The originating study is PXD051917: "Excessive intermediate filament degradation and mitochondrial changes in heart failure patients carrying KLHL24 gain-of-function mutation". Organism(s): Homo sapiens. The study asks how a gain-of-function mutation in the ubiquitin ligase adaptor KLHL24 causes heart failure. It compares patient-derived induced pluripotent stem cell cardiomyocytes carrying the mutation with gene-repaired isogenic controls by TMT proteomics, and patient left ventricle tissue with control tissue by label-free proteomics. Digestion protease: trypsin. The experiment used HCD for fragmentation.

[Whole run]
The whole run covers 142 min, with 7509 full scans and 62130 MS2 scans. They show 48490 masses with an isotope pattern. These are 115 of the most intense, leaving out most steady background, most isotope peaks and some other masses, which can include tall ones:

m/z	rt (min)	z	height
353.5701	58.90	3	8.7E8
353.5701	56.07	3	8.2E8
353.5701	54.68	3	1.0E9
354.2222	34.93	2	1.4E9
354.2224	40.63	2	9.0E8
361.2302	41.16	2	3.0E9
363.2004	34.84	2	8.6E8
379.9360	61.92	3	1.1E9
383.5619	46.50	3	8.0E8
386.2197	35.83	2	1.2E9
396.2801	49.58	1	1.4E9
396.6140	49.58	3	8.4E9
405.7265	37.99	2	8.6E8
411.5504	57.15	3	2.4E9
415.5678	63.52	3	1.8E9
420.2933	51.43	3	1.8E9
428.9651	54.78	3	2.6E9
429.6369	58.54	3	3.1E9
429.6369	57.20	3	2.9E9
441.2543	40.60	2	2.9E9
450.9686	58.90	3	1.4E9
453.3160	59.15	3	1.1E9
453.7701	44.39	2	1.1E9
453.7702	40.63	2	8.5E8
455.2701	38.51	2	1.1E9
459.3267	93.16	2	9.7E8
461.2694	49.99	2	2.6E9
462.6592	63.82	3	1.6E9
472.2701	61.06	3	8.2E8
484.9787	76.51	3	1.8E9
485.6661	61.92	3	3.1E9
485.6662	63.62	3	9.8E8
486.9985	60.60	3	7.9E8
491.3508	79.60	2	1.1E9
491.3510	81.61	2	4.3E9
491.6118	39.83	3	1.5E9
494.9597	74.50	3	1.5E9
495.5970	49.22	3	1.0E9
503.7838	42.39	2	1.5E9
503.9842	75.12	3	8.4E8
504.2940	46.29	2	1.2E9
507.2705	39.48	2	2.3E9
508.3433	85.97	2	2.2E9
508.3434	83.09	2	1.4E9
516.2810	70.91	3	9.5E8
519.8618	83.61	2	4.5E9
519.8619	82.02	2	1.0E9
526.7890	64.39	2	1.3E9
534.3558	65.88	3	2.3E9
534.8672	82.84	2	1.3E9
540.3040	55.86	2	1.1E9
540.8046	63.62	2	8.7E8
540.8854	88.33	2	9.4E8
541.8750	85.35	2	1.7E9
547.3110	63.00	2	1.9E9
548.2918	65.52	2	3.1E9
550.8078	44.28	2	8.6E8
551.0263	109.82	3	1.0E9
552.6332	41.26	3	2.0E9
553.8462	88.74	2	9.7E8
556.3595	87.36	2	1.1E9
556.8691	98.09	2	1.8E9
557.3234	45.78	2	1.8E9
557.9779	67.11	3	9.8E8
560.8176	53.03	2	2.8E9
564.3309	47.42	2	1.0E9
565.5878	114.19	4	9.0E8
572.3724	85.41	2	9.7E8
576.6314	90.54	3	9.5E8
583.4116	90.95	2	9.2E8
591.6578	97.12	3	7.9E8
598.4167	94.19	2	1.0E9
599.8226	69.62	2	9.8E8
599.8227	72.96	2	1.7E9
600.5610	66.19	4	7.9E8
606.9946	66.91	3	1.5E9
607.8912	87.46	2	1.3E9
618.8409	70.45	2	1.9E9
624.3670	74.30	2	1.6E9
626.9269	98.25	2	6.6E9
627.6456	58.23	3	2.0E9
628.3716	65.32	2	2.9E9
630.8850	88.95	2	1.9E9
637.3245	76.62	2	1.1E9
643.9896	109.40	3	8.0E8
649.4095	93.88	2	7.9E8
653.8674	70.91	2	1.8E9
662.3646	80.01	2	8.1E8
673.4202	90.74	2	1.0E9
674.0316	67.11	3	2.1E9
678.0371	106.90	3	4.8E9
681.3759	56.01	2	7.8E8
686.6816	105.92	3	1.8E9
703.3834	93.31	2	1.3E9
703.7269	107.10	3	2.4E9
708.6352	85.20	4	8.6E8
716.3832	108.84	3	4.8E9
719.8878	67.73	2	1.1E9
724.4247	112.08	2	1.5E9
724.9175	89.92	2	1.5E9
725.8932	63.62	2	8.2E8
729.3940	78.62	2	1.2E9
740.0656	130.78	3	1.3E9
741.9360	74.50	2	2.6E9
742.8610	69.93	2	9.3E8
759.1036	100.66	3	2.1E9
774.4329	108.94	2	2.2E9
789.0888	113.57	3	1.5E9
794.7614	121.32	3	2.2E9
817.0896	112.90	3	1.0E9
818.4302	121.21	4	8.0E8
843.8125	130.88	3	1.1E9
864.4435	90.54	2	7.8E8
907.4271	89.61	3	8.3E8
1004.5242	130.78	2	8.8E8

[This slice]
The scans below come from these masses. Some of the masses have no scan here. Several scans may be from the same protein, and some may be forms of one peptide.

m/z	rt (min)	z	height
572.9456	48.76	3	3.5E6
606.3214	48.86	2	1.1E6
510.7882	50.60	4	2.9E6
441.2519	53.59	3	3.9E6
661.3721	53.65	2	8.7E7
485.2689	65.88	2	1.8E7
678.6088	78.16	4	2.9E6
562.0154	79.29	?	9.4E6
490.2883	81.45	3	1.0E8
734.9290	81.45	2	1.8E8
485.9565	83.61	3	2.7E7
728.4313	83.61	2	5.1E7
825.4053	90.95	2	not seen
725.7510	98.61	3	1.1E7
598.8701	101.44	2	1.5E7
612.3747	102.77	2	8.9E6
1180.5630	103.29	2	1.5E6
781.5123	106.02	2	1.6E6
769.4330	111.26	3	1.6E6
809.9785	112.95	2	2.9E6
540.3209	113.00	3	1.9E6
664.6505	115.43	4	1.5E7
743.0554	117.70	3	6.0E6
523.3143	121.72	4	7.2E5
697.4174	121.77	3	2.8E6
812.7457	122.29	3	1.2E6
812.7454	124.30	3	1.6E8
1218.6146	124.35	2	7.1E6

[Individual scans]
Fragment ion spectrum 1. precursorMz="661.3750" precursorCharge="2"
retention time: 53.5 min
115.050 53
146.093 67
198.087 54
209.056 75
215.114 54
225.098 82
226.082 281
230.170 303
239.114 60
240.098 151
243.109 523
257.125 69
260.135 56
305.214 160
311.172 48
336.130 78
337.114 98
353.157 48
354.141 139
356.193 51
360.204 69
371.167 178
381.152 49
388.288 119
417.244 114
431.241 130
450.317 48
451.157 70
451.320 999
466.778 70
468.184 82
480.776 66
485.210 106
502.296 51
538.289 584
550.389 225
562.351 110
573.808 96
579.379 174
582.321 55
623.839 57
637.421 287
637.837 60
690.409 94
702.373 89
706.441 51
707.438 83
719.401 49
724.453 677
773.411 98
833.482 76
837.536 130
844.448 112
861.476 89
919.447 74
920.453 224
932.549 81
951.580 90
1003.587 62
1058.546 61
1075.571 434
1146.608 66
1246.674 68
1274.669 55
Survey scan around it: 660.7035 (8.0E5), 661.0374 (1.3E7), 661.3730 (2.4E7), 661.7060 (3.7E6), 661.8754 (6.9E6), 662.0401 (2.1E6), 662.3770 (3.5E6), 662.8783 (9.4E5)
Possible identities:
1) NQQNISSVK(+304.21) - near certain
Source protein: Nebulette (NEBL, O76041)
Peaks accounted for: y1 (451.320) | y2 (550.389) | y3 (637.421) | y4 (724.453) | y5 (837.536) | y6 (951.580) | b2 (243.109) | b3 (371.167) | b4 (485.210) | y4-H2O (706.441) | b2-H2O (225.098) | b2-NH3 (226.082) | b3-H2O (353.157) | b3-NH3 (354.141) | b4-NH3 (468.184) | a2 (215.114) | internal QQ (257.125) | internal QNI (356.193) | intact tag (305.214)

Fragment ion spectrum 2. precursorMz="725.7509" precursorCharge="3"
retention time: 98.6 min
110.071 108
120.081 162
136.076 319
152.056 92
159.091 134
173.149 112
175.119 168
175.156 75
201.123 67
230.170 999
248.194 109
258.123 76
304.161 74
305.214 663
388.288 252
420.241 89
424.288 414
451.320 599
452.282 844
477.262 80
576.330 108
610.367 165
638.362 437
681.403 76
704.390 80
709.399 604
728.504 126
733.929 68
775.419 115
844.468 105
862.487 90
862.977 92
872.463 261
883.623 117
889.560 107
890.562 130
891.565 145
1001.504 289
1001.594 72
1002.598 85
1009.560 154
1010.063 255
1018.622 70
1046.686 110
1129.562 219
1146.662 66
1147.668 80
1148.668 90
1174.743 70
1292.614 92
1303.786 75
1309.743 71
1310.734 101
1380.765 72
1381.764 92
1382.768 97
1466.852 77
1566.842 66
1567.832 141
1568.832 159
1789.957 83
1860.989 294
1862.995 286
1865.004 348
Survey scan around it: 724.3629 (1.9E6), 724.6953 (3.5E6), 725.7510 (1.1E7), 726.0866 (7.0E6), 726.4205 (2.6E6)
Possible identities:
1) (+304.21)-FWAYEQYK(+304.21)K(+304.21) - near certain
Source protein: Mitochondrial adenyl nucleotide antiporter SLC25A24 (SLC25A24, Q6NUK1)
Peaks accounted for: y1 (451.320) | y2 (883.623) | y3 (1046.686) | y4 (1174.743) | y5 (1303.786) | y6 (1466.852) | y6++ (733.929) | y8++ (862.487) | b1 (452.282) | b2 (638.362) | b3 (709.399) | b4 (872.463) | b5 (1001.504) | b6 (1129.562) | a1 (424.288) | a2 (610.367) | a3 (681.403) | a4 (844.468) | internal WA (258.123) | immonium F (120.081) | immonium Y (136.076) | immonium W (159.091) | intact tag (305.214)

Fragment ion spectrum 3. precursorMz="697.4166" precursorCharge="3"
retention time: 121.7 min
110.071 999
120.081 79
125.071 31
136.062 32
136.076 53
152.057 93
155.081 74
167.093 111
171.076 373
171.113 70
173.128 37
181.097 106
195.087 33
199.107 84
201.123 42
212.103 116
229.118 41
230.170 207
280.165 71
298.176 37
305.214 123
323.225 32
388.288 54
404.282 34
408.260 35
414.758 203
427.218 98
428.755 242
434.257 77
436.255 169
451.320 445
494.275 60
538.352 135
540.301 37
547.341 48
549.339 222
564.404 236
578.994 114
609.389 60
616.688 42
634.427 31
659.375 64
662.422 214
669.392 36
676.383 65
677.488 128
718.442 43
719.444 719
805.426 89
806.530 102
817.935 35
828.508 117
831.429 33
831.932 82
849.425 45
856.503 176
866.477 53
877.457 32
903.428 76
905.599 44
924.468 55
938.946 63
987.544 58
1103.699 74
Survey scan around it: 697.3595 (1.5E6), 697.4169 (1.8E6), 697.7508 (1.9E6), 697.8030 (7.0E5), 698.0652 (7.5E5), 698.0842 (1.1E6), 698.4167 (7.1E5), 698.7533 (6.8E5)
Possible identities:
1) (+304.21)-MLLGHMPTVELLK(+304.21) - near certain
Source protein: PCI domain-containing protein 2 (PCID2, Q5JVF3)
Peaks accounted for: y1 (451.320) | y2 (564.404) | y3 (677.488) | y4 (806.530) | y5 (905.599) | y7 (1103.699) | b1 (436.255) | b2 (549.339) | b3 (662.422) | b4 (719.444) | b5 (856.503) | b5++ (428.755) | b6 (987.544) | b6++ (494.275) | a1 (408.260) | a3 (634.427) | a5 (828.508) | internal GH-CO (167.093) | internal LG (171.113) | internal TV-CO (173.128) | internal PT-H2O (181.097) | internal GH (195.087) | internal PT (199.107) | internal TV (201.123) | internal VE (229.118) | internal PTV-H2O (280.165) | internal PTV (298.176) | internal PTVE (427.218) | internal PTVEL (540.301) | immonium H (110.071) | intact tag (305.214)

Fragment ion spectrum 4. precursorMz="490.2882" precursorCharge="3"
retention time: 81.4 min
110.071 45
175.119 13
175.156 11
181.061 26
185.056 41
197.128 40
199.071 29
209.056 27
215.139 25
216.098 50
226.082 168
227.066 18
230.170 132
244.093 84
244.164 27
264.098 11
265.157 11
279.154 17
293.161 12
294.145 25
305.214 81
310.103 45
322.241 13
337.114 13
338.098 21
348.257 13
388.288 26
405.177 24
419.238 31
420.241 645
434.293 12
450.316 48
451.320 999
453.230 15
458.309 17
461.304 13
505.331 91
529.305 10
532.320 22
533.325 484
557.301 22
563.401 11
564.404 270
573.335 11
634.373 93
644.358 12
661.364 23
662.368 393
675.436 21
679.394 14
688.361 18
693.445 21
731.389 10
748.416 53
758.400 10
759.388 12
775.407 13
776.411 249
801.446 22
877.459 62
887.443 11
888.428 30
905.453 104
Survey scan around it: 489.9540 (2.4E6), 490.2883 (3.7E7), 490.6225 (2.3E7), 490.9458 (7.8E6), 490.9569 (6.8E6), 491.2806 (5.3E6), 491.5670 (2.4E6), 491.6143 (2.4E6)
Possible identities:
1) (+304.21)-DLENEIK(+304.21) - near certain
Source protein: Nebulette (NEBL, O76041)
Peaks accounted for: y1 (451.320) | y2 (564.404) | y3 (693.445) | b1 (420.241) | b2 (533.325) | b3 (662.368) | b4 (776.411) | b5 (905.453) | y1-NH3 (434.293) | y3-H2O (675.436) | b3-H2O (644.358) | b4-H2O (758.400) | b4-NH3 (759.388) | b5-H2O (887.443) | b5-NH3 (888.428) | a2 (505.331) | a3 (634.373) | a4 (748.416) | a5 (877.459) | internal EN-CO (216.098) | internal EN-H2O (226.082) | internal EN (244.093) | intact tag (305.214)

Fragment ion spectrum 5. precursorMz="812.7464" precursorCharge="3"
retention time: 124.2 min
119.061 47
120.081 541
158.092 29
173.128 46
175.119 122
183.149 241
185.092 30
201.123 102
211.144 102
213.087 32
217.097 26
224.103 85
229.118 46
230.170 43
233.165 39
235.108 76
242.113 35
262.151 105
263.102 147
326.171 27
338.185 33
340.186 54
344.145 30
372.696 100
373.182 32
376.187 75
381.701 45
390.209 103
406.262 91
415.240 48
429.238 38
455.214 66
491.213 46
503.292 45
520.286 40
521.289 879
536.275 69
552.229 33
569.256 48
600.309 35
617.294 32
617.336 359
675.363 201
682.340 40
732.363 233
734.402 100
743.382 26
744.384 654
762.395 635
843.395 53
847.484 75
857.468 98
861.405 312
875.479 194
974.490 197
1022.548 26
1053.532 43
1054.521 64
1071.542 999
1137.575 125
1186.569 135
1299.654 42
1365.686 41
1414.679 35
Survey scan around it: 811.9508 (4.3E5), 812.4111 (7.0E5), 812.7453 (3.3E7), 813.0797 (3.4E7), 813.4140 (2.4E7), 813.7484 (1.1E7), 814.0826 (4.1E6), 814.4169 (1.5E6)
Possible identities:
1) (+304.21)-TDPGSIFDLDPLEDNIQSR - near certain
Source protein: Nebulette (NEBL, O76041)
Peaks accounted for: y1 (175.119) | y2 (262.151) | y3 (390.209) | y4 (503.292) | y5 (617.336) | y6 (732.363) | y7 (861.405) | y8 (974.490) | y9 (1071.542) | y9++ (536.275) | y10 (1186.569) | y11 (1299.654) | y12 (1414.679) | b1 (406.262) | b2 (521.289) | b4 (675.363) | b5 (762.395) | b6 (875.479) | b7 (1022.548) | b8 (1137.575) | b10 (1365.686) | y1-NH3 (158.092) | y3-NH3 (373.182) | y5-NH3 (600.309) | y7-H2O (843.395) | y9-H2O (1053.532) | y9-NH3 (1054.521) | b5-H2O (744.384) | b6-H2O (857.468) | a5 (734.402) | a6 (847.484) | internal SI-CO (173.128) | internal PL-CO (183.149) | internal DP-CO (185.092) | internal SI (201.123) | internal PL (211.144) | internal DP (213.087) | internal PGS-H2O (224.103) | internal DL (229.118) | internal FD-CO (235.108) | internal PGS (242.113) | internal FD (263.102) | internal LDP (326.171) | internal PLE (340.186) | internal DLD (344.145) | internal IFD (376.187) | internal DPLE (455.214) | internal FDLD (491.213) | internal PLEDN (569.256) | internal PGSIFD (617.294) | internal PLEDNI (682.340) | immonium F (120.081)

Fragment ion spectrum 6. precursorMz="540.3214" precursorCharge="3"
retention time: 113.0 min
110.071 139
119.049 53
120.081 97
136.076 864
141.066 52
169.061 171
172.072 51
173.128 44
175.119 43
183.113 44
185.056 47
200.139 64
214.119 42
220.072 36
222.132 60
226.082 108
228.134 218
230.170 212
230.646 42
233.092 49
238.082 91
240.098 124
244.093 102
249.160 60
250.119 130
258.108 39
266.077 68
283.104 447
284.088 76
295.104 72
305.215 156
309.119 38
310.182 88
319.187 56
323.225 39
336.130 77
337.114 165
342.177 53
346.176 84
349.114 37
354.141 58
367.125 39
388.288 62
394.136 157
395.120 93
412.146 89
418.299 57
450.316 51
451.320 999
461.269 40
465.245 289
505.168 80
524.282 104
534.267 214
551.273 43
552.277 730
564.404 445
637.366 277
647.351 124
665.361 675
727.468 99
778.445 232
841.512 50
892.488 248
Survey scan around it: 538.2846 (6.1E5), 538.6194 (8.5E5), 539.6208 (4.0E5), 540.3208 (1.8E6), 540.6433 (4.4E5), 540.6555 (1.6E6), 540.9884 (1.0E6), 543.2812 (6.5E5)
Possible identities:
1) (+304.21)-C(+57.02)SILNYLK(+304.21) - near certain
Source protein: Glutamate--cysteine ligase catalytic subunit (GCLC, P48506)
Peaks accounted for: y1 (451.320) | y2 (564.404) | y3 (727.468) | y4 (841.512) | b1 (465.245) | b2 (552.277) | b3 (665.361) | b4 (778.445) | b5 (892.488) | b2-H2O (534.267) | b3-H2O (647.351) | a2 (524.282) | a3 (637.366) | internal LN-CO (200.139) | internal LN (228.134) | immonium Y (136.076) | intact tag (305.215)

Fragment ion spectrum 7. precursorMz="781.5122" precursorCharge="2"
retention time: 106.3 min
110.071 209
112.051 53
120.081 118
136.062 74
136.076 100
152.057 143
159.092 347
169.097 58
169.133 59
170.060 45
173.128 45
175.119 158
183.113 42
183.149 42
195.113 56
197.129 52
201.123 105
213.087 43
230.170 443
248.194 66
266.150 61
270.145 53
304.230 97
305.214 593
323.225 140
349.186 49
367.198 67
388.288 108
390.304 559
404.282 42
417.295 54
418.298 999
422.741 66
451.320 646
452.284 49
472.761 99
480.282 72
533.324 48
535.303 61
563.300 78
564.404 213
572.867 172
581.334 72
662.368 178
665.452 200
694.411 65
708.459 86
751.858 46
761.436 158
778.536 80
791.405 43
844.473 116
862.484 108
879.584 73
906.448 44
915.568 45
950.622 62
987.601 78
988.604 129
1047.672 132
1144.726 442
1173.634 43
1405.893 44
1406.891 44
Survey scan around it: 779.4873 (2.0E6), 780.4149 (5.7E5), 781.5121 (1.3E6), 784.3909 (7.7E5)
Possible identities:
1) (+304.21)-LPPATLTLK(+304.21) - near certain
Source protein: LYR motif-containing protein 2 (LYRM2, Q9NU23)
Peaks accounted for: y1 (451.320) | y2 (564.404) | y3 (665.452) | y4 (778.536) | y5 (879.584) | y6 (950.622) | y7 (1047.672) | y8 (1144.726) | y8++ (572.867) | b1 (418.298) | a1 (390.304) | internal PA (169.097) | internal PP (195.113) | internal PPA (266.150) | internal PAT (270.145) | internal PPAT (367.198) | internal PPATL (480.282) | intact tag (305.214)

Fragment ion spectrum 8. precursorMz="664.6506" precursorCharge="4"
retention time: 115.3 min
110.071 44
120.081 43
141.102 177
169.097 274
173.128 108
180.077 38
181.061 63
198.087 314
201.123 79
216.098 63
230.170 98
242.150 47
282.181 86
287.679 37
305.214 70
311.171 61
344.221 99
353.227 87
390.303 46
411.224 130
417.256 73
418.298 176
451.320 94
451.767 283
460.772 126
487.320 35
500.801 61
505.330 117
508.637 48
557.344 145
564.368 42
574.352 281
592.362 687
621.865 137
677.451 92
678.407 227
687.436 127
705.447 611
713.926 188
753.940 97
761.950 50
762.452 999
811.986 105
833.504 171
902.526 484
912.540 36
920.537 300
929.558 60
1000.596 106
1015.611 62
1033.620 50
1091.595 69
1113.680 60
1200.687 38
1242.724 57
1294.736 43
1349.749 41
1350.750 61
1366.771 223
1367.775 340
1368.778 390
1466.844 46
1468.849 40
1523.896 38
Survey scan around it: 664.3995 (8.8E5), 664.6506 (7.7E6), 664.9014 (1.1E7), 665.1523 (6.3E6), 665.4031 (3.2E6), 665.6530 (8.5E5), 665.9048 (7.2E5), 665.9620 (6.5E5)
Possible identities:
1) (+304.21)-ISSIQSIVPALEIANAHRK(+304.21) - near certain
Source protein: 60 kDa heat shock protein, mitochondrial (HSPD1, P10809)
Peaks accounted for: y1 (451.320) | y5 (929.558) | y6 (1000.596) | y6++ (500.801) | y7 (1113.680) | y7++ (557.344) | y8 (1242.724) | y8++ (621.865) | y9++ (678.407) | y10++ (713.926) | y11 (1523.896) | y11++ (762.452) | y11+++ (508.637) | y12++ (811.986) | b1 (418.298) | b2 (505.330) | b3 (592.362) | b4 (705.447) | b5 (833.504) | b6 (920.537) | b7 (1033.620) | y5-NH3 (912.540) | y11-NH3++ (753.940) | b2-H2O (487.320) | b3-H2O (574.352) | b4-H2O (687.436) | b6-H2O (902.526) | b7-H2O (1015.611) | a1 (390.303) | a3 (564.368) | a4 (677.451) | internal PA-CO (141.102) | internal PA (169.097) | internal SI-CO (173.128) | internal QS-H2O (198.087) | internal SI (201.123) | internal QS (216.098) | internal IQ (242.150) | internal PAL (282.181) | internal PALE (411.224) | immonium H (110.071) | intact tag (305.214)

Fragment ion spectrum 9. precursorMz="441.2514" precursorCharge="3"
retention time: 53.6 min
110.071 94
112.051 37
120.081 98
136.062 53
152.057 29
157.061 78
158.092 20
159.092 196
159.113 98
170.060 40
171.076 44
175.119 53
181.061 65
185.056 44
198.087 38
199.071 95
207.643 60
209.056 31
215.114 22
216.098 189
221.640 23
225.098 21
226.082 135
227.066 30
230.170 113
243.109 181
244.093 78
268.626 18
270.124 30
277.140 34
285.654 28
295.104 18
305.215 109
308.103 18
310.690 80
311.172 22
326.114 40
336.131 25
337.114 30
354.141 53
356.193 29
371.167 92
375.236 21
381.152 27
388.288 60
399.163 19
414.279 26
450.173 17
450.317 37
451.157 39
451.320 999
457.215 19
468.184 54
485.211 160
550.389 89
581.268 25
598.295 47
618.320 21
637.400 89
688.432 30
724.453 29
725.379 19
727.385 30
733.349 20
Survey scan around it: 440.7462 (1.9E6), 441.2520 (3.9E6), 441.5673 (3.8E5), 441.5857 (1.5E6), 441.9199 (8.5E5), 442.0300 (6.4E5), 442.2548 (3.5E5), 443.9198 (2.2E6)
The same neutral mass as scan 1, at another charge and at about the same time. The peaks in common include that scan's b2, b3, b4, y1, y2 and y4.
Possible identities:
1) NQQNISSVK(+304.21) - near certain
Source protein: Nebulette (NEBL, O76041)
Peaks accounted for: y1 (451.320) | y2 (550.389) | y4 (724.453) | b2 (243.109) | b3 (371.167) | b4 (485.211) | b5 (598.295) | b2-H2O (225.098) | b2-NH3 (226.082) | b3-NH3 (354.141) | b4-NH3 (468.184) | b5-NH3 (581.268) | a2 (215.114) | a4 (457.215) | internal QNI (356.193) | intact tag (305.215)

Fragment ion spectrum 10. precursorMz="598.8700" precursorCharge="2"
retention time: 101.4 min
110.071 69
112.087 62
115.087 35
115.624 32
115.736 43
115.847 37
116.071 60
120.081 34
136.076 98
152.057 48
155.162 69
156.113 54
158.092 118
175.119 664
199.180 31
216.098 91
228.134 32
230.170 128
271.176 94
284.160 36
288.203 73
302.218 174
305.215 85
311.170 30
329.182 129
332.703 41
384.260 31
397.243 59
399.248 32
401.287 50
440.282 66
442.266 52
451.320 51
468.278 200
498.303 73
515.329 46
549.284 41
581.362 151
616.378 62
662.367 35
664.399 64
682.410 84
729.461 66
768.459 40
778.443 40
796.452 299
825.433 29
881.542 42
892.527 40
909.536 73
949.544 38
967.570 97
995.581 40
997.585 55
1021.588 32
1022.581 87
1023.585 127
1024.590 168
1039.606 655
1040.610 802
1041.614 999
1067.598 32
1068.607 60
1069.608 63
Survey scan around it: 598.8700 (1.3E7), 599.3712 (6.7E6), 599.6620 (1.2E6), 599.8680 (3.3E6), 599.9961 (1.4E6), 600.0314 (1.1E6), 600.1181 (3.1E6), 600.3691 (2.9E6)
Possible identities:
1) (+304.21)-YITNLLR - near certain
Source protein: Nebulette (NEBL, O76041)
Peaks accounted for: y1 (175.119) | y2 (288.203) | y3 (401.287) | y4 (515.329) | y5 (616.378) | y6 (729.461) | b1 (468.278) | b2 (581.362) | b3 (682.410) | b4 (796.452) | b5 (909.536) | y1-NH3 (158.092) | y2-NH3 (271.176) | y3-NH3 (384.260) | y4-NH3 (498.303) | b3-H2O (664.399) | b4-H2O (778.443) | a1 (440.282) | a4 (768.459) | a5 (881.542) | internal ITN-H2O (311.170) | internal ITN (329.182) | internal ITNL (442.266) | immonium R-NH3 (112.087) | immonium Y (136.076) | intact tag (305.215)

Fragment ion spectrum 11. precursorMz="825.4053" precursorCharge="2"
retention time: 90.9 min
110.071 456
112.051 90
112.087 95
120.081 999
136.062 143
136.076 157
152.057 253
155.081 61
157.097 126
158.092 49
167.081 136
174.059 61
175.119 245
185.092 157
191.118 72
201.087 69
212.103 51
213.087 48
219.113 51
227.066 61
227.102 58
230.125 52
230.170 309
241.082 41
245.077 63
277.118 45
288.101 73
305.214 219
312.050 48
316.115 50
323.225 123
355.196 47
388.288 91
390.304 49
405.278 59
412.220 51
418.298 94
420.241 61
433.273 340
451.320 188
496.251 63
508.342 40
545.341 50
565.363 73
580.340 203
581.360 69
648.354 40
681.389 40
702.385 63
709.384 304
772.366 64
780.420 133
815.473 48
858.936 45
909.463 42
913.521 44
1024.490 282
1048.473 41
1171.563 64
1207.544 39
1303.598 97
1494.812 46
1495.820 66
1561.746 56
Possible identities:
1) (+42.01)-MNYQQQLANSAAIR - toss-up
Source protein: Arf-GAP with GTPase, ANK repeat and PH domain-containing protein 1 (AGAP1, Q9UPQ3), if the peptide is right
Peaks accounted for: y1 (175.119) | y7 (702.385) | y8 (815.473) | b1 (174.059) | b2 (288.101) | y1-NH3 (158.092) | immonium R-NH3 (112.087) | immonium Y (136.076)

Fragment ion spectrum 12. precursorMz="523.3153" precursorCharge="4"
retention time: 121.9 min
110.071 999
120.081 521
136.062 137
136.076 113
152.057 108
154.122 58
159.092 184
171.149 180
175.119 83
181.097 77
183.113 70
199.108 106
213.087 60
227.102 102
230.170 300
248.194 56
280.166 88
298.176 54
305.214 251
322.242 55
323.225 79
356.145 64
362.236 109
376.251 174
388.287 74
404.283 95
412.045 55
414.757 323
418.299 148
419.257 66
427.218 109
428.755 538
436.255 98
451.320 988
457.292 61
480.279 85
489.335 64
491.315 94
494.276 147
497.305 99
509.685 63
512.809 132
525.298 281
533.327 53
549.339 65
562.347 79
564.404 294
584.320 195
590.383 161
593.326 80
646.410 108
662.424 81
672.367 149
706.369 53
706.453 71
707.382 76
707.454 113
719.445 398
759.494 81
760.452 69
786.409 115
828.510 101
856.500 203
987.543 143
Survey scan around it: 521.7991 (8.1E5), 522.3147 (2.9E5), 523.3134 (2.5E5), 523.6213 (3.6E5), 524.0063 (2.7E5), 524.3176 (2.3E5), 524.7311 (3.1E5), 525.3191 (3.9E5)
The same neutral mass as scan 3, at another charge and at about the same time. The peaks in common include scan 3's b3, b4, b5, b5++, b6, b6++, y1 and y2.
Possible identities:
1) (+304.21)-MLLGHMPTVELLK(+304.21) - near certain
Source protein: PCI domain-containing protein 2 (PCID2, Q5JVF3)
Peaks accounted for: y1 (451.320) | y2 (564.404) | b1 (436.255) | b2 (549.339) | b3 (662.424) | b4 (719.445) | b5 (856.500) | b5++ (428.755) | b6 (987.543) | b6++ (494.276) | b8++ (593.326) | b10++ (707.382) | b8-H2O++ (584.320) | a5 (828.510) | internal PT-H2O (181.097) | internal PT (199.108) | internal PTV-H2O (280.166) | internal PTV (298.176) | internal PTVE (427.218) | immonium H (110.071) | intact tag (305.214)

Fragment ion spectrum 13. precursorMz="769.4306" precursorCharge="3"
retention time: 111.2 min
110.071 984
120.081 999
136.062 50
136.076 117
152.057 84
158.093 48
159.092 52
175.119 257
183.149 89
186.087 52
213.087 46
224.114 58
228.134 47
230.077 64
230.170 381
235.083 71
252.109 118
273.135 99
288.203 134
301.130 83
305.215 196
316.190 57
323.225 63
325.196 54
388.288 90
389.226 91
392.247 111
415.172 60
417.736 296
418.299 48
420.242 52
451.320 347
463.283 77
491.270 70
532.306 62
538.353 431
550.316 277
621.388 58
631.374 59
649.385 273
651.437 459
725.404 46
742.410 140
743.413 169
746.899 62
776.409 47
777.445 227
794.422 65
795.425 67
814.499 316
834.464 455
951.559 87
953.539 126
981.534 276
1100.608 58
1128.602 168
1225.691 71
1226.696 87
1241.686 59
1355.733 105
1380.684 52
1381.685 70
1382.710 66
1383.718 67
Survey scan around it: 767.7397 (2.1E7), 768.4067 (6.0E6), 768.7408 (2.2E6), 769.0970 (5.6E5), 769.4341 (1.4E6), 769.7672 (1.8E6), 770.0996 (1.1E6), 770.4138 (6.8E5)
Possible identities:
1) (+304.21)-SASVQGFFLNHYLSK(+304.21) - near certain
Source protein: Prostaglandin reductase 3 (PTGR3, Q8N4Q0)
Peaks accounted for: y1 (451.320) | y2 (538.353) | y3 (651.437) | y4 (814.499) | y5 (951.559) | b1 (392.247) | b2 (463.283) | b3 (550.316) | b4 (649.385) | b5 (777.445) | b6 (834.464) | b7 (981.534) | b8 (1128.602) | b9 (1241.686) | b10 (1355.733) | b11++ (746.899) | b3-H2O (532.306) | b4-H2O (631.374) | a4 (621.388) | a7 (953.539) | a8 (1100.608) | internal QG-CO (158.093) | internal QG (186.087) | internal NH-CO (224.114) | internal VQ (228.134) | internal NH (252.109) | internal HY-CO (273.135) | internal HY (301.130) | internal NHY (415.172) | immonium H (110.071) | immonium F (120.081) | immonium Y (136.076) | intact tag (305.215)

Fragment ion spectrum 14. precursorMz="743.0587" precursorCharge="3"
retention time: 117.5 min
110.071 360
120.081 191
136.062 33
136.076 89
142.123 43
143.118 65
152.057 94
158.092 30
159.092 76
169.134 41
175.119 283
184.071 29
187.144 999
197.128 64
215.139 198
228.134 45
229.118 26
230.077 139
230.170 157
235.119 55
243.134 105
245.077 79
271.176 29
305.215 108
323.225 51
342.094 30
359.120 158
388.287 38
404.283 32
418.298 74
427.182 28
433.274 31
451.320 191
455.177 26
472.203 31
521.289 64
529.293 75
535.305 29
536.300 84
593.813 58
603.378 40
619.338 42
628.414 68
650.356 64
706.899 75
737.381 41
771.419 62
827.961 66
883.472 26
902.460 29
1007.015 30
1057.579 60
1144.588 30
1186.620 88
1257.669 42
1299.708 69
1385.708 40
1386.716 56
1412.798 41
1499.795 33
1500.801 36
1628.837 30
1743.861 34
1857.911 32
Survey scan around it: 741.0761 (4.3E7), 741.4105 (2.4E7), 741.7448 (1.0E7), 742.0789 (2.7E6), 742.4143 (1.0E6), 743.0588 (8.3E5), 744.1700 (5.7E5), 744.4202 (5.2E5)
Possible identities:
1) TLNDELEIIEGMK(+304.21)FDR - near certain
Source protein: 60 kDa heat shock protein, mitochondrial (HSPD1, P10809)
Peaks accounted for: y1 (175.119) | y6 (1057.579) | y6++ (529.293) | y7 (1186.620) | y7++ (593.813) | y8 (1299.708) | y8++ (650.356) | y9 (1412.798) | y9++ (706.899) | y10++ (771.419) | y11++ (827.961) | y14++ (1007.015) | b2 (215.139) | y1-NH3 (158.092) | y12-H2O++ (883.472) | b2-H2O (197.128) | b4-NH3 (427.182) | a2 (187.144) | p-NH3+++ (737.381) | internal LN (228.134) | internal ND (230.077) | internal EL (243.134) | internal DE (245.077) | internal NDE (359.120) | internal LNDE (472.203) | immonium F (120.081) | intact tag (305.215)

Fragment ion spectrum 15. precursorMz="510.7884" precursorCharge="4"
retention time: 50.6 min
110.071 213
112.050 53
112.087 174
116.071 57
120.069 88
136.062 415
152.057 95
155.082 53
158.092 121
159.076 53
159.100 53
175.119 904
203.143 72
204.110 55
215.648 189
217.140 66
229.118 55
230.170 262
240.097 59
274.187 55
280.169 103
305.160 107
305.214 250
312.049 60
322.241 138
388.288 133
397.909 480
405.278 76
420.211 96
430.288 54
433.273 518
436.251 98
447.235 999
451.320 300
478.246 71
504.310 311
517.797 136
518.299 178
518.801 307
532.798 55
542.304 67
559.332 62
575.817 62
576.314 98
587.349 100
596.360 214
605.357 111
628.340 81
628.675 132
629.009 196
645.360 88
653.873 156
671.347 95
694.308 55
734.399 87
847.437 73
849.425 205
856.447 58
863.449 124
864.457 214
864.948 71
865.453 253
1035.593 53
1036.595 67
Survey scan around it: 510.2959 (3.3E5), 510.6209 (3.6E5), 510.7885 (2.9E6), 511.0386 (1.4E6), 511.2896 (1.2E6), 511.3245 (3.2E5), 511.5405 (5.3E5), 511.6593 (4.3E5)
Possible identities:
1) (+304.21)-QATEN(+0.98)AK(+304.21)EEVRR - near certain
Source protein: Elongation factor 1-gamma (EEF1G, P26641)
Peaks accounted for: y1 (175.119) | y3 (430.288) | y3++ (215.648) | y4 (559.332) | y4++ (280.169) | y7++ (596.360) | y7+++ (397.909) | y8++ (653.873) | y8+++ (436.251) | b1 (433.273) | b2 (504.310) | b3 (605.357) | b4 (734.399) | b5 (849.425) | y1-NH3 (158.092) | y4-NH3 (542.304) | y5-NH3 (671.347) | y8-NH3++ (645.360) | b3-H2O (587.349) | a1 (405.278) | immonium R-NH3 (112.087) | intact tag (305.214)

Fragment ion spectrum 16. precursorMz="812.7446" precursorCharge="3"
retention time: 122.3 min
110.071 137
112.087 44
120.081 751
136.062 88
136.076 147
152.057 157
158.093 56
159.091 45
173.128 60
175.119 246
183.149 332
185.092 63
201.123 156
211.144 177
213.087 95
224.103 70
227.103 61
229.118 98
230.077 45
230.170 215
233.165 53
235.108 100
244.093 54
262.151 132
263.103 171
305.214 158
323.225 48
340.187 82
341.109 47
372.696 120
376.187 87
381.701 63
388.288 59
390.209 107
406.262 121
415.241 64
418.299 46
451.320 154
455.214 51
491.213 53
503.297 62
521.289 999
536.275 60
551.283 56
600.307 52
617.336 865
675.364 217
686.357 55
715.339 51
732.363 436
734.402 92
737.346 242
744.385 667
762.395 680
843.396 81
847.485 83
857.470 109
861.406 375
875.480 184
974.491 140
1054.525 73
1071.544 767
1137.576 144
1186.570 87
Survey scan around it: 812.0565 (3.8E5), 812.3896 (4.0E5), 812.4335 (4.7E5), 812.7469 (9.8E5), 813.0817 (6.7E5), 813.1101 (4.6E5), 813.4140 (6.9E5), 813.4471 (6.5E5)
The same precursor as scan 5, but 2 min earlier. Shared peaks include that scan's y4, y5, y6, y7, y8, y9, y9++ and y10.
Possible identities:
1) (+304.21)-TDPGSIFDLDPLEDNIQSR - near certain
Source protein: Nebulette (NEBL, O76041)
Peaks accounted for: y1 (175.119) | y2 (262.151) | y3 (390.209) | y4 (503.297) | y5 (617.336) | y6 (732.363) | y7 (861.406) | y8 (974.491) | y9 (1071.544) | y9++ (536.275) | y10 (1186.570) | b1 (406.262) | b2 (521.289) | b4 (675.364) | b5 (762.395) | b6 (875.480) | b8 (1137.576) | y1-NH3 (158.093) | y5-NH3 (600.307) | y6-NH3 (715.339) | y7-H2O (843.396) | y9-NH3 (1054.525) | b5-H2O (744.385) | b6-H2O (857.470) | a5 (734.402) | a6 (847.485) | internal SI-CO (173.128) | internal PL-CO (183.149) | internal DP-CO (185.092) | internal SI (201.123) | internal PL (211.144) | internal DP (213.087) | internal DL (229.118) | internal DN (230.077) | internal FD-CO (235.108) | internal FD (263.103) | internal PLE (340.187) | internal IFD (376.187) | internal DPLE (455.214) | internal FDLD (491.213) | immonium R-NH3 (112.087) | immonium F (120.081) | intact tag (305.214)

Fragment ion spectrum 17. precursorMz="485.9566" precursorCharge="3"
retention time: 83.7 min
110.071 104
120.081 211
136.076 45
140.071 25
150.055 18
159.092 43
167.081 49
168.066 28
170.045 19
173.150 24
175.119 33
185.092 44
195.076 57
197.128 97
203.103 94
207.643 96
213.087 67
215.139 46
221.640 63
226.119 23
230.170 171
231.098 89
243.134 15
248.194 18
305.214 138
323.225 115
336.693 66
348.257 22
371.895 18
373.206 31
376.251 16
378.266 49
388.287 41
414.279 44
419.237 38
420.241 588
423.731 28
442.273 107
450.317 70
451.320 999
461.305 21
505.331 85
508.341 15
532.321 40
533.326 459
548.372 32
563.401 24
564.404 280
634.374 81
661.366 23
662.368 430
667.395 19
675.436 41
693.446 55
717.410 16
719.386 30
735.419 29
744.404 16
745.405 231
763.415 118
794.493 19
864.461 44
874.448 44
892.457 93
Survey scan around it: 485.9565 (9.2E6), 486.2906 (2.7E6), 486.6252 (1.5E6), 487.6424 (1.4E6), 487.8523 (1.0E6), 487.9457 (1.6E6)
Possible identities:
1) (+304.21)-DLETEIK(+304.21) - very likely
2) (+304.21)-DLETELK(+304.21) - long shot
These differ only by I and L, which have the same mass.
Source protein: Nebulette (NEBL, O76041) (or a close relative)
Peaks accounted for, assuming the first: y1 (451.320) | y2 (564.404) | y3 (693.446) | y4 (794.493) | b1 (420.241) | b2 (533.326) | b3 (662.368) | b4 (763.415) | b5 (892.457) | y3-H2O (675.436) | b4-H2O (745.405) | b5-H2O (874.448) | a2 (505.331) | a3 (634.374) | a4 (735.419) | a5 (864.461) | internal ET-CO (203.103) | internal ET-H2O (213.087) | internal LE-CO (215.139) | internal ET (231.098) | internal LE (243.134) | intact tag (305.214)

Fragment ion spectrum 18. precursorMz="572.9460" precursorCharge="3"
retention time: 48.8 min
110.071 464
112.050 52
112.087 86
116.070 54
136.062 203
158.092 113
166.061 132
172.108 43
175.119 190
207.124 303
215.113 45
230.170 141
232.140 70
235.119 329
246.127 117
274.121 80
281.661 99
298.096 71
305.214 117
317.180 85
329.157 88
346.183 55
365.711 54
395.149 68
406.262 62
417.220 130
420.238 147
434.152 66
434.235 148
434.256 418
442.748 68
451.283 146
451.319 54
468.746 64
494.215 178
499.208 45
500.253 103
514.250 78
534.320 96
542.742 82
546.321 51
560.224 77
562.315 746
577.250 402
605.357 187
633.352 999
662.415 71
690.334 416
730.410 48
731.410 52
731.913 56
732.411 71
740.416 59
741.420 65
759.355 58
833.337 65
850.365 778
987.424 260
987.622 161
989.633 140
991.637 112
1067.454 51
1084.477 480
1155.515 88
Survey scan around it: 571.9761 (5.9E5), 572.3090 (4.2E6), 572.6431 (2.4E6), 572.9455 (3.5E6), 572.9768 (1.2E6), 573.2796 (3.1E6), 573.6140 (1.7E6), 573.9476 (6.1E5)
Possible identities:
1) (+304.21)-EQAPHC(+57.02)IC(+57.02)ANGR - near certain
Source protein: Alpha-2-macroglobulin (A2M, P01023)
Peaks accounted for: y1 (175.119) | y2 (232.140) | y3 (346.183) | y4 (417.220) | y5 (577.250) | y6 (690.334) | y7 (850.365) | y8 (987.424) | y8++ (494.215) | y9 (1084.477) | y9++ (542.742) | y10 (1155.515) | b1 (434.256) | b2 (562.315) | b3 (633.352) | b4 (730.410) | b5++ (434.235) | b6++ (514.250) | y1-NH3 (158.092) | y2-NH3 (215.113) | y3-NH3 (329.157) | y5-NH3 (560.224) | y7-NH3 (833.337) | y9-NH3 (1067.454) | a1 (406.262) | a2 (534.320) | a3 (605.357) | internal PH-CO (207.124) | internal PH (235.119) | internal C(+57.02)I-CO (246.127) | internal C(+57.02)I (274.121) | internal HC(+57.02) (298.096) | internal PHC(+57.02) (395.149) | internal C(+57.02)IC(+57.02) (434.152) | immonium H (110.071) | immonium R-NH3 (112.087) | intact tag (305.214)

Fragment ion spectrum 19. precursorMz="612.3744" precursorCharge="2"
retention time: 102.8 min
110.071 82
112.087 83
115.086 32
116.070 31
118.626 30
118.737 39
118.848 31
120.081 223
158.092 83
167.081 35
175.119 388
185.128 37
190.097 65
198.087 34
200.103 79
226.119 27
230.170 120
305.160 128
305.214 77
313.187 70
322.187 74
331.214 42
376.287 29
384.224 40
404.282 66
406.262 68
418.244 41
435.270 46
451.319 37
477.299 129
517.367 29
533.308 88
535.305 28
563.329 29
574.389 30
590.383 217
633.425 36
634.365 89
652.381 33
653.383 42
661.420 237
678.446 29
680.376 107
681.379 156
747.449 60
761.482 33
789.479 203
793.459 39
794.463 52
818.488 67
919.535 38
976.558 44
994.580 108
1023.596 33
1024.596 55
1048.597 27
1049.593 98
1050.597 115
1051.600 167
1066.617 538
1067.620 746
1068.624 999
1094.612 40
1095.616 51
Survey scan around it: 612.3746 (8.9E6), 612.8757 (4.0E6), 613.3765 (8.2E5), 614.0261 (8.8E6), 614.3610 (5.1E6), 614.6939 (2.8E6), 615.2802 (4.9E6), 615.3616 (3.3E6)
Possible identities:
1) (+304.21)-TALAQIFR - near certain
Source protein: Intraflagellar transport protein 27 homolog (IFT27, Q9BW83)
Peaks accounted for: y1 (175.119) | y2 (322.187) | y3 (435.270) | y4 (563.329) | y5 (634.365) | y6 (747.449) | y7 (818.488) | b1 (406.262) | b2 (477.299) | b3 (590.383) | b4 (661.420) | b5 (789.479) | y1-NH3 (158.092) | y2-NH3 (305.160) | y3-NH3 (418.244) | a4 (633.425) | a5 (761.482) | internal LAQ (313.187) | internal ALAQ (384.224) | immonium R-NH3 (112.087) | immonium F (120.081) | intact tag (305.214)

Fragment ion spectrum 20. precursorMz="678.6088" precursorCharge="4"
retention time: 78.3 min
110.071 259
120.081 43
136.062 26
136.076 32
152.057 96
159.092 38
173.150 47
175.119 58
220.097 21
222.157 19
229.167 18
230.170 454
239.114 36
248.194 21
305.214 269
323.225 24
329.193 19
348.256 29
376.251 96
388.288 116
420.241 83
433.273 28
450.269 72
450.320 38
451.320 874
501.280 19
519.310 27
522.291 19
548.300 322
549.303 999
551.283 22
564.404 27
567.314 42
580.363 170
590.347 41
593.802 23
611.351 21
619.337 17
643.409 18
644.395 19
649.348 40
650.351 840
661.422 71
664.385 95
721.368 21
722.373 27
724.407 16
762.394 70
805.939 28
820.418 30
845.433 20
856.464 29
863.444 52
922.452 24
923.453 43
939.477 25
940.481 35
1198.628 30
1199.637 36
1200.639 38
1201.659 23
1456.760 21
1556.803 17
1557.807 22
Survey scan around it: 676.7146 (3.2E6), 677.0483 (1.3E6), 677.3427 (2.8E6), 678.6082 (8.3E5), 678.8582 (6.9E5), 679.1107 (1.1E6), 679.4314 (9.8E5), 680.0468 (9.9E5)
Possible identities:
1) (+304.21)-DVQDTHTYSAELDRPDIK(+304.21) - near certain
Source protein: Nebulette (NEBL, O76041)
Peaks accounted for: y1 (451.320) | y2 (564.404) | y10++ (724.407) | y11++ (805.939) | y12++ (856.464) | b1 (420.241) | b2 (519.310) | b4 (762.394) | b5 (863.444) | b7++ (551.283) | y3-H2O (661.422) | b5-H2O (845.433) | immonium H (110.071) | immonium Y (136.076) | intact tag (305.214)

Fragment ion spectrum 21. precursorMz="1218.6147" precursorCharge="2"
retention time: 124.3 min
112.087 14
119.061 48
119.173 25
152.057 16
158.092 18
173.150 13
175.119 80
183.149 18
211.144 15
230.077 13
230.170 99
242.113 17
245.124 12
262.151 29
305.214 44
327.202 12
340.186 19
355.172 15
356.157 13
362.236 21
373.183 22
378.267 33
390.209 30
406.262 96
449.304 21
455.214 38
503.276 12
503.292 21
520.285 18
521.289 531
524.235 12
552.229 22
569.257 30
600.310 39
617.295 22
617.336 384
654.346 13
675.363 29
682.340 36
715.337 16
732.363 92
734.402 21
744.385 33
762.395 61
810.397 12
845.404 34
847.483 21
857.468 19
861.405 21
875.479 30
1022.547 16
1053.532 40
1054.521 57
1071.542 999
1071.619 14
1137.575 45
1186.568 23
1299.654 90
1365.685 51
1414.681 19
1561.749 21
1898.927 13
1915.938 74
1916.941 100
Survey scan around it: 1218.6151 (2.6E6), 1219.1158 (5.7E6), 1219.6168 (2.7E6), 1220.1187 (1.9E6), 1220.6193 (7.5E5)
Same neutral mass as scan 5, in a different charge state and at about the same time. Shared peaks include scan 5's y4, y5, y6, y7, y9, y10, y11 and y12.
Possible identities:
1) (+304.21)-TDPGSIFDLDPLEDNIQSR - near certain
Source protein: Nebulette (NEBL, O76041)
Peaks accounted for: y1 (175.119) | y2 (262.151) | y3 (390.209) | y4 (503.292) | y5 (617.336) | y6 (732.363) | y7 (861.405) | y9 (1071.542) | y10 (1186.568) | y11 (1299.654) | y12 (1414.681) | y13 (1561.749) | y17 (1915.938) | b1 (406.262) | b2 (521.289) | b4 (675.363) | b5 (762.395) | b6 (875.479) | b7 (1022.547) | b8 (1137.575) | b10 (1365.685) | y1-NH3 (158.092) | y2-NH3 (245.124) | y3-NH3 (373.183) | y5-NH3 (600.310) | y6-NH3 (715.337) | y9-H2O (1053.532) | y9-NH3 (1054.521) | y17-NH3 (1898.927) | b2-H2O (503.276) | b5-H2O (744.385) | b6-H2O (857.468) | a1 (378.267) | a5 (734.402) | a6 (847.483) | internal PL-CO (183.149) | internal PL (211.144) | internal DN (230.077) | internal PGS (242.113) | internal PLE (340.186) | internal DPLE (455.214) | internal PLEDN (569.257) | internal PGSIFD (617.295) | internal PLEDNI (682.340) | immonium R-NH3 (112.087) | intact tag (305.214) | y17 isotope (1916.941)

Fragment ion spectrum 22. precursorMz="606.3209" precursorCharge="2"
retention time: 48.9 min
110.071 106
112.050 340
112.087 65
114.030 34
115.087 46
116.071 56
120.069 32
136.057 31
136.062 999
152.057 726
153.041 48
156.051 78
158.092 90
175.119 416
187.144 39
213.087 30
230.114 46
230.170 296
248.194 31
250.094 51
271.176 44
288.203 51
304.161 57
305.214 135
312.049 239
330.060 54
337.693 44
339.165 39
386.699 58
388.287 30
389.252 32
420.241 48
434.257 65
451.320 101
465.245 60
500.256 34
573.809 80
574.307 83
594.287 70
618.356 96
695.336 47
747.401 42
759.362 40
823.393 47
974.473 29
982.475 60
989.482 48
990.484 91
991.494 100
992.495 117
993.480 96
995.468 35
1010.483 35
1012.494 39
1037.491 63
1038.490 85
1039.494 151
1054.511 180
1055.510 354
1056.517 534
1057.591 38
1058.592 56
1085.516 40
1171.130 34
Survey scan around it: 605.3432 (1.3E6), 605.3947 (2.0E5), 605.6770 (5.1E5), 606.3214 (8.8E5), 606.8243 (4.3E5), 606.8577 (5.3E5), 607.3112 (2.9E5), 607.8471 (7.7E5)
Possible identities:
1) (+304.21)-C(+57.02)ETQTLR - very likely
Source protein: Histone deacetylase 9 (HDAC9, Q9UKV0)
Peaks accounted for: y1 (175.119) | y2 (288.203) | y3 (389.252) | y5 (618.356) | y6 (747.401) | b1 (465.245) | b2 (594.287) | b3 (695.336) | b4 (823.393) | y1-NH3 (158.092) | y2-NH3 (271.176) | immonium R-NH3 (112.087) | intact tag (305.214)

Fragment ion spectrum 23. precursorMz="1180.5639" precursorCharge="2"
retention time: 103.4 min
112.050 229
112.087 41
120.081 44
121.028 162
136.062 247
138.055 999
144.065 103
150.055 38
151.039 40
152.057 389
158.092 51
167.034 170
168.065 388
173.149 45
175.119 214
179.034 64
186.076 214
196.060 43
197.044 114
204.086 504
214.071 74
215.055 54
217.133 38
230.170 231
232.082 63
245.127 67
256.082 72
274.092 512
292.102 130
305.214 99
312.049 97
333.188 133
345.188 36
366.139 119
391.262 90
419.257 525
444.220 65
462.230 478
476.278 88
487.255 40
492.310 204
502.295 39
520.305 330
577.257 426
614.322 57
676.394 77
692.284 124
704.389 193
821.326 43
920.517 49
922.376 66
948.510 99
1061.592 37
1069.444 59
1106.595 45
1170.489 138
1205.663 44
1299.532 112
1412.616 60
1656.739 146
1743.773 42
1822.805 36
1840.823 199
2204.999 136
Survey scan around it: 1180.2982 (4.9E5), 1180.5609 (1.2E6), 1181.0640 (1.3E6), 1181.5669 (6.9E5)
Possible identities:
1) (+304.21)-NTPSPFIETFTEDDEASR - near certain
Source protein: Glutamate--cysteine ligase catalytic subunit (GCLC, P48506)
Peaks accounted for: y1 (175.119) | y3 (333.188) | y4 (462.230) | y5 (577.257) | y6 (692.284) | y7 (821.326) | y8 (922.376) | y9 (1069.444) | y10 (1170.489) | y11 (1299.532) | y12 (1412.616) | y14 (1656.739) | y15 (1743.773) | y16 (1840.823) | b1 (419.257) | b2 (520.305) | b4 (704.389) | b6 (948.510) | b7 (1061.592) | y1-NH3 (158.092) | y2-NH3 (245.127) | y4-H2O (444.220) | y16-H2O (1822.805) | b2-H2O (502.295) | a1 (391.262) | a2 (492.310) | a4 (676.394) | a6 (920.517) | internal PFIE (487.255) | immonium R-NH3 (112.087) | immonium F (120.081) | intact tag (305.214)

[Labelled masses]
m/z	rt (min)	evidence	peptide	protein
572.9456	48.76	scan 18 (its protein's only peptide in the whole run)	(+304.21)-EQAPHC(+57.02)IC(+57.02)ANGR	A2M (rests on one peptide)
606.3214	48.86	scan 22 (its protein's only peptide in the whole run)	(+304.21)-C(+57.02)ETQTLR	HDAC9 (rests on one peptide)
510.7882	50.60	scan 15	(+304.21)-QATEN(+0.98)AK(+304.21)EEVRR	EEF1G
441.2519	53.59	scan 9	NQQNISSVK(+304.21)	NEBL
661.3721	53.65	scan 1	NQQNISSVK(+304.21)	NEBL
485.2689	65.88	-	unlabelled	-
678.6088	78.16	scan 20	(+304.21)-DVQDTHTYSAELDRPDIK(+304.21)	NEBL
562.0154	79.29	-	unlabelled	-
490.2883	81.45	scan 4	(+304.21)-DLENEIK(+304.21)	NEBL
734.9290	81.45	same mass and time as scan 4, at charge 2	(+304.21)-DLENEIK(+304.21)	NEBL
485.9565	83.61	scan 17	(+304.21)-DLETEIK(+304.21)	NEBL (or a close relative)
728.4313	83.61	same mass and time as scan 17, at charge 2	(+304.21)-DLETEIK(+304.21)	NEBL (or a close relative)
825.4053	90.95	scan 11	(+42.01)-MNYQQQLANSAAIR (uncertain)	AGAP1, if the peptide is right
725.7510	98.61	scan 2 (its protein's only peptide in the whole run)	(+304.21)-FWAYEQYK(+304.21)K(+304.21)	SLC25A24 (rests on one peptide)
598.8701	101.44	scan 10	(+304.21)-YITNLLR	NEBL
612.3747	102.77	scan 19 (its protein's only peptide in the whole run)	(+304.21)-TALAQIFR	IFT27 (rests on one peptide)
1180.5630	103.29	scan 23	(+304.21)-NTPSPFIETFTEDDEASR	GCLC
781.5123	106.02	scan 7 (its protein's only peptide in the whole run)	(+304.21)-LPPATLTLK(+304.21)	LYRM2 (rests on one peptide)
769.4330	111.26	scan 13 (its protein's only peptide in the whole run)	(+304.21)-SASVQGFFLNHYLSK(+304.21)	PTGR3 (rests on one peptide)
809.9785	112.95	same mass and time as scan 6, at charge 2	(+304.21)-C(+57.02)SILNYLK(+304.21)	GCLC
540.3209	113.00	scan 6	(+304.21)-C(+57.02)SILNYLK(+304.21)	GCLC
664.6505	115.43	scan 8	(+304.21)-ISSIQSIVPALEIANAHRK(+304.21)	HSPD1
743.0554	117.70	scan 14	TLNDELEIIEGMK(+304.21)FDR	HSPD1
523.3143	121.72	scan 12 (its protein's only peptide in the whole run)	(+304.21)-MLLGHMPTVELLK(+304.21)	PCID2 (rests on one peptide)
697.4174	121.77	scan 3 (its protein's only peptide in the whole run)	(+304.21)-MLLGHMPTVELLK(+304.21)	PCID2 (rests on one peptide)
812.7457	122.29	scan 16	(+304.21)-TDPGSIFDLDPLEDNIQSR	NEBL
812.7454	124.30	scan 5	(+304.21)-TDPGSIFDLDPLEDNIQSR	NEBL
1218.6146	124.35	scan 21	(+304.21)-TDPGSIFDLDPLEDNIQSR	NEBL

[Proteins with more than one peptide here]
- Scans 1, 4, 5, 9, 10, 16, 17, 20 and 21: 6 peptides of Nebulette (NEBL, O76041). These scans cover residues 166-183, 402-408, 415-421, 489-495, 617-625 and 846-864 of its 1014 residues. 1 of the peptides could also come from a close relative.
- Scans 6 and 23: 2 peptides of Glutamate--cysteine ligase catalytic subunit (GCLC, P48506). These scans cover residues 212-229 and 553-560 of its 637 residues.
- Scans 8 and 14: 2 peptides of 60 kDa heat shock protein, mitochondrial (HSPD1, P10809). These scans cover residues 206-221 and 251-269 of its 573 residues.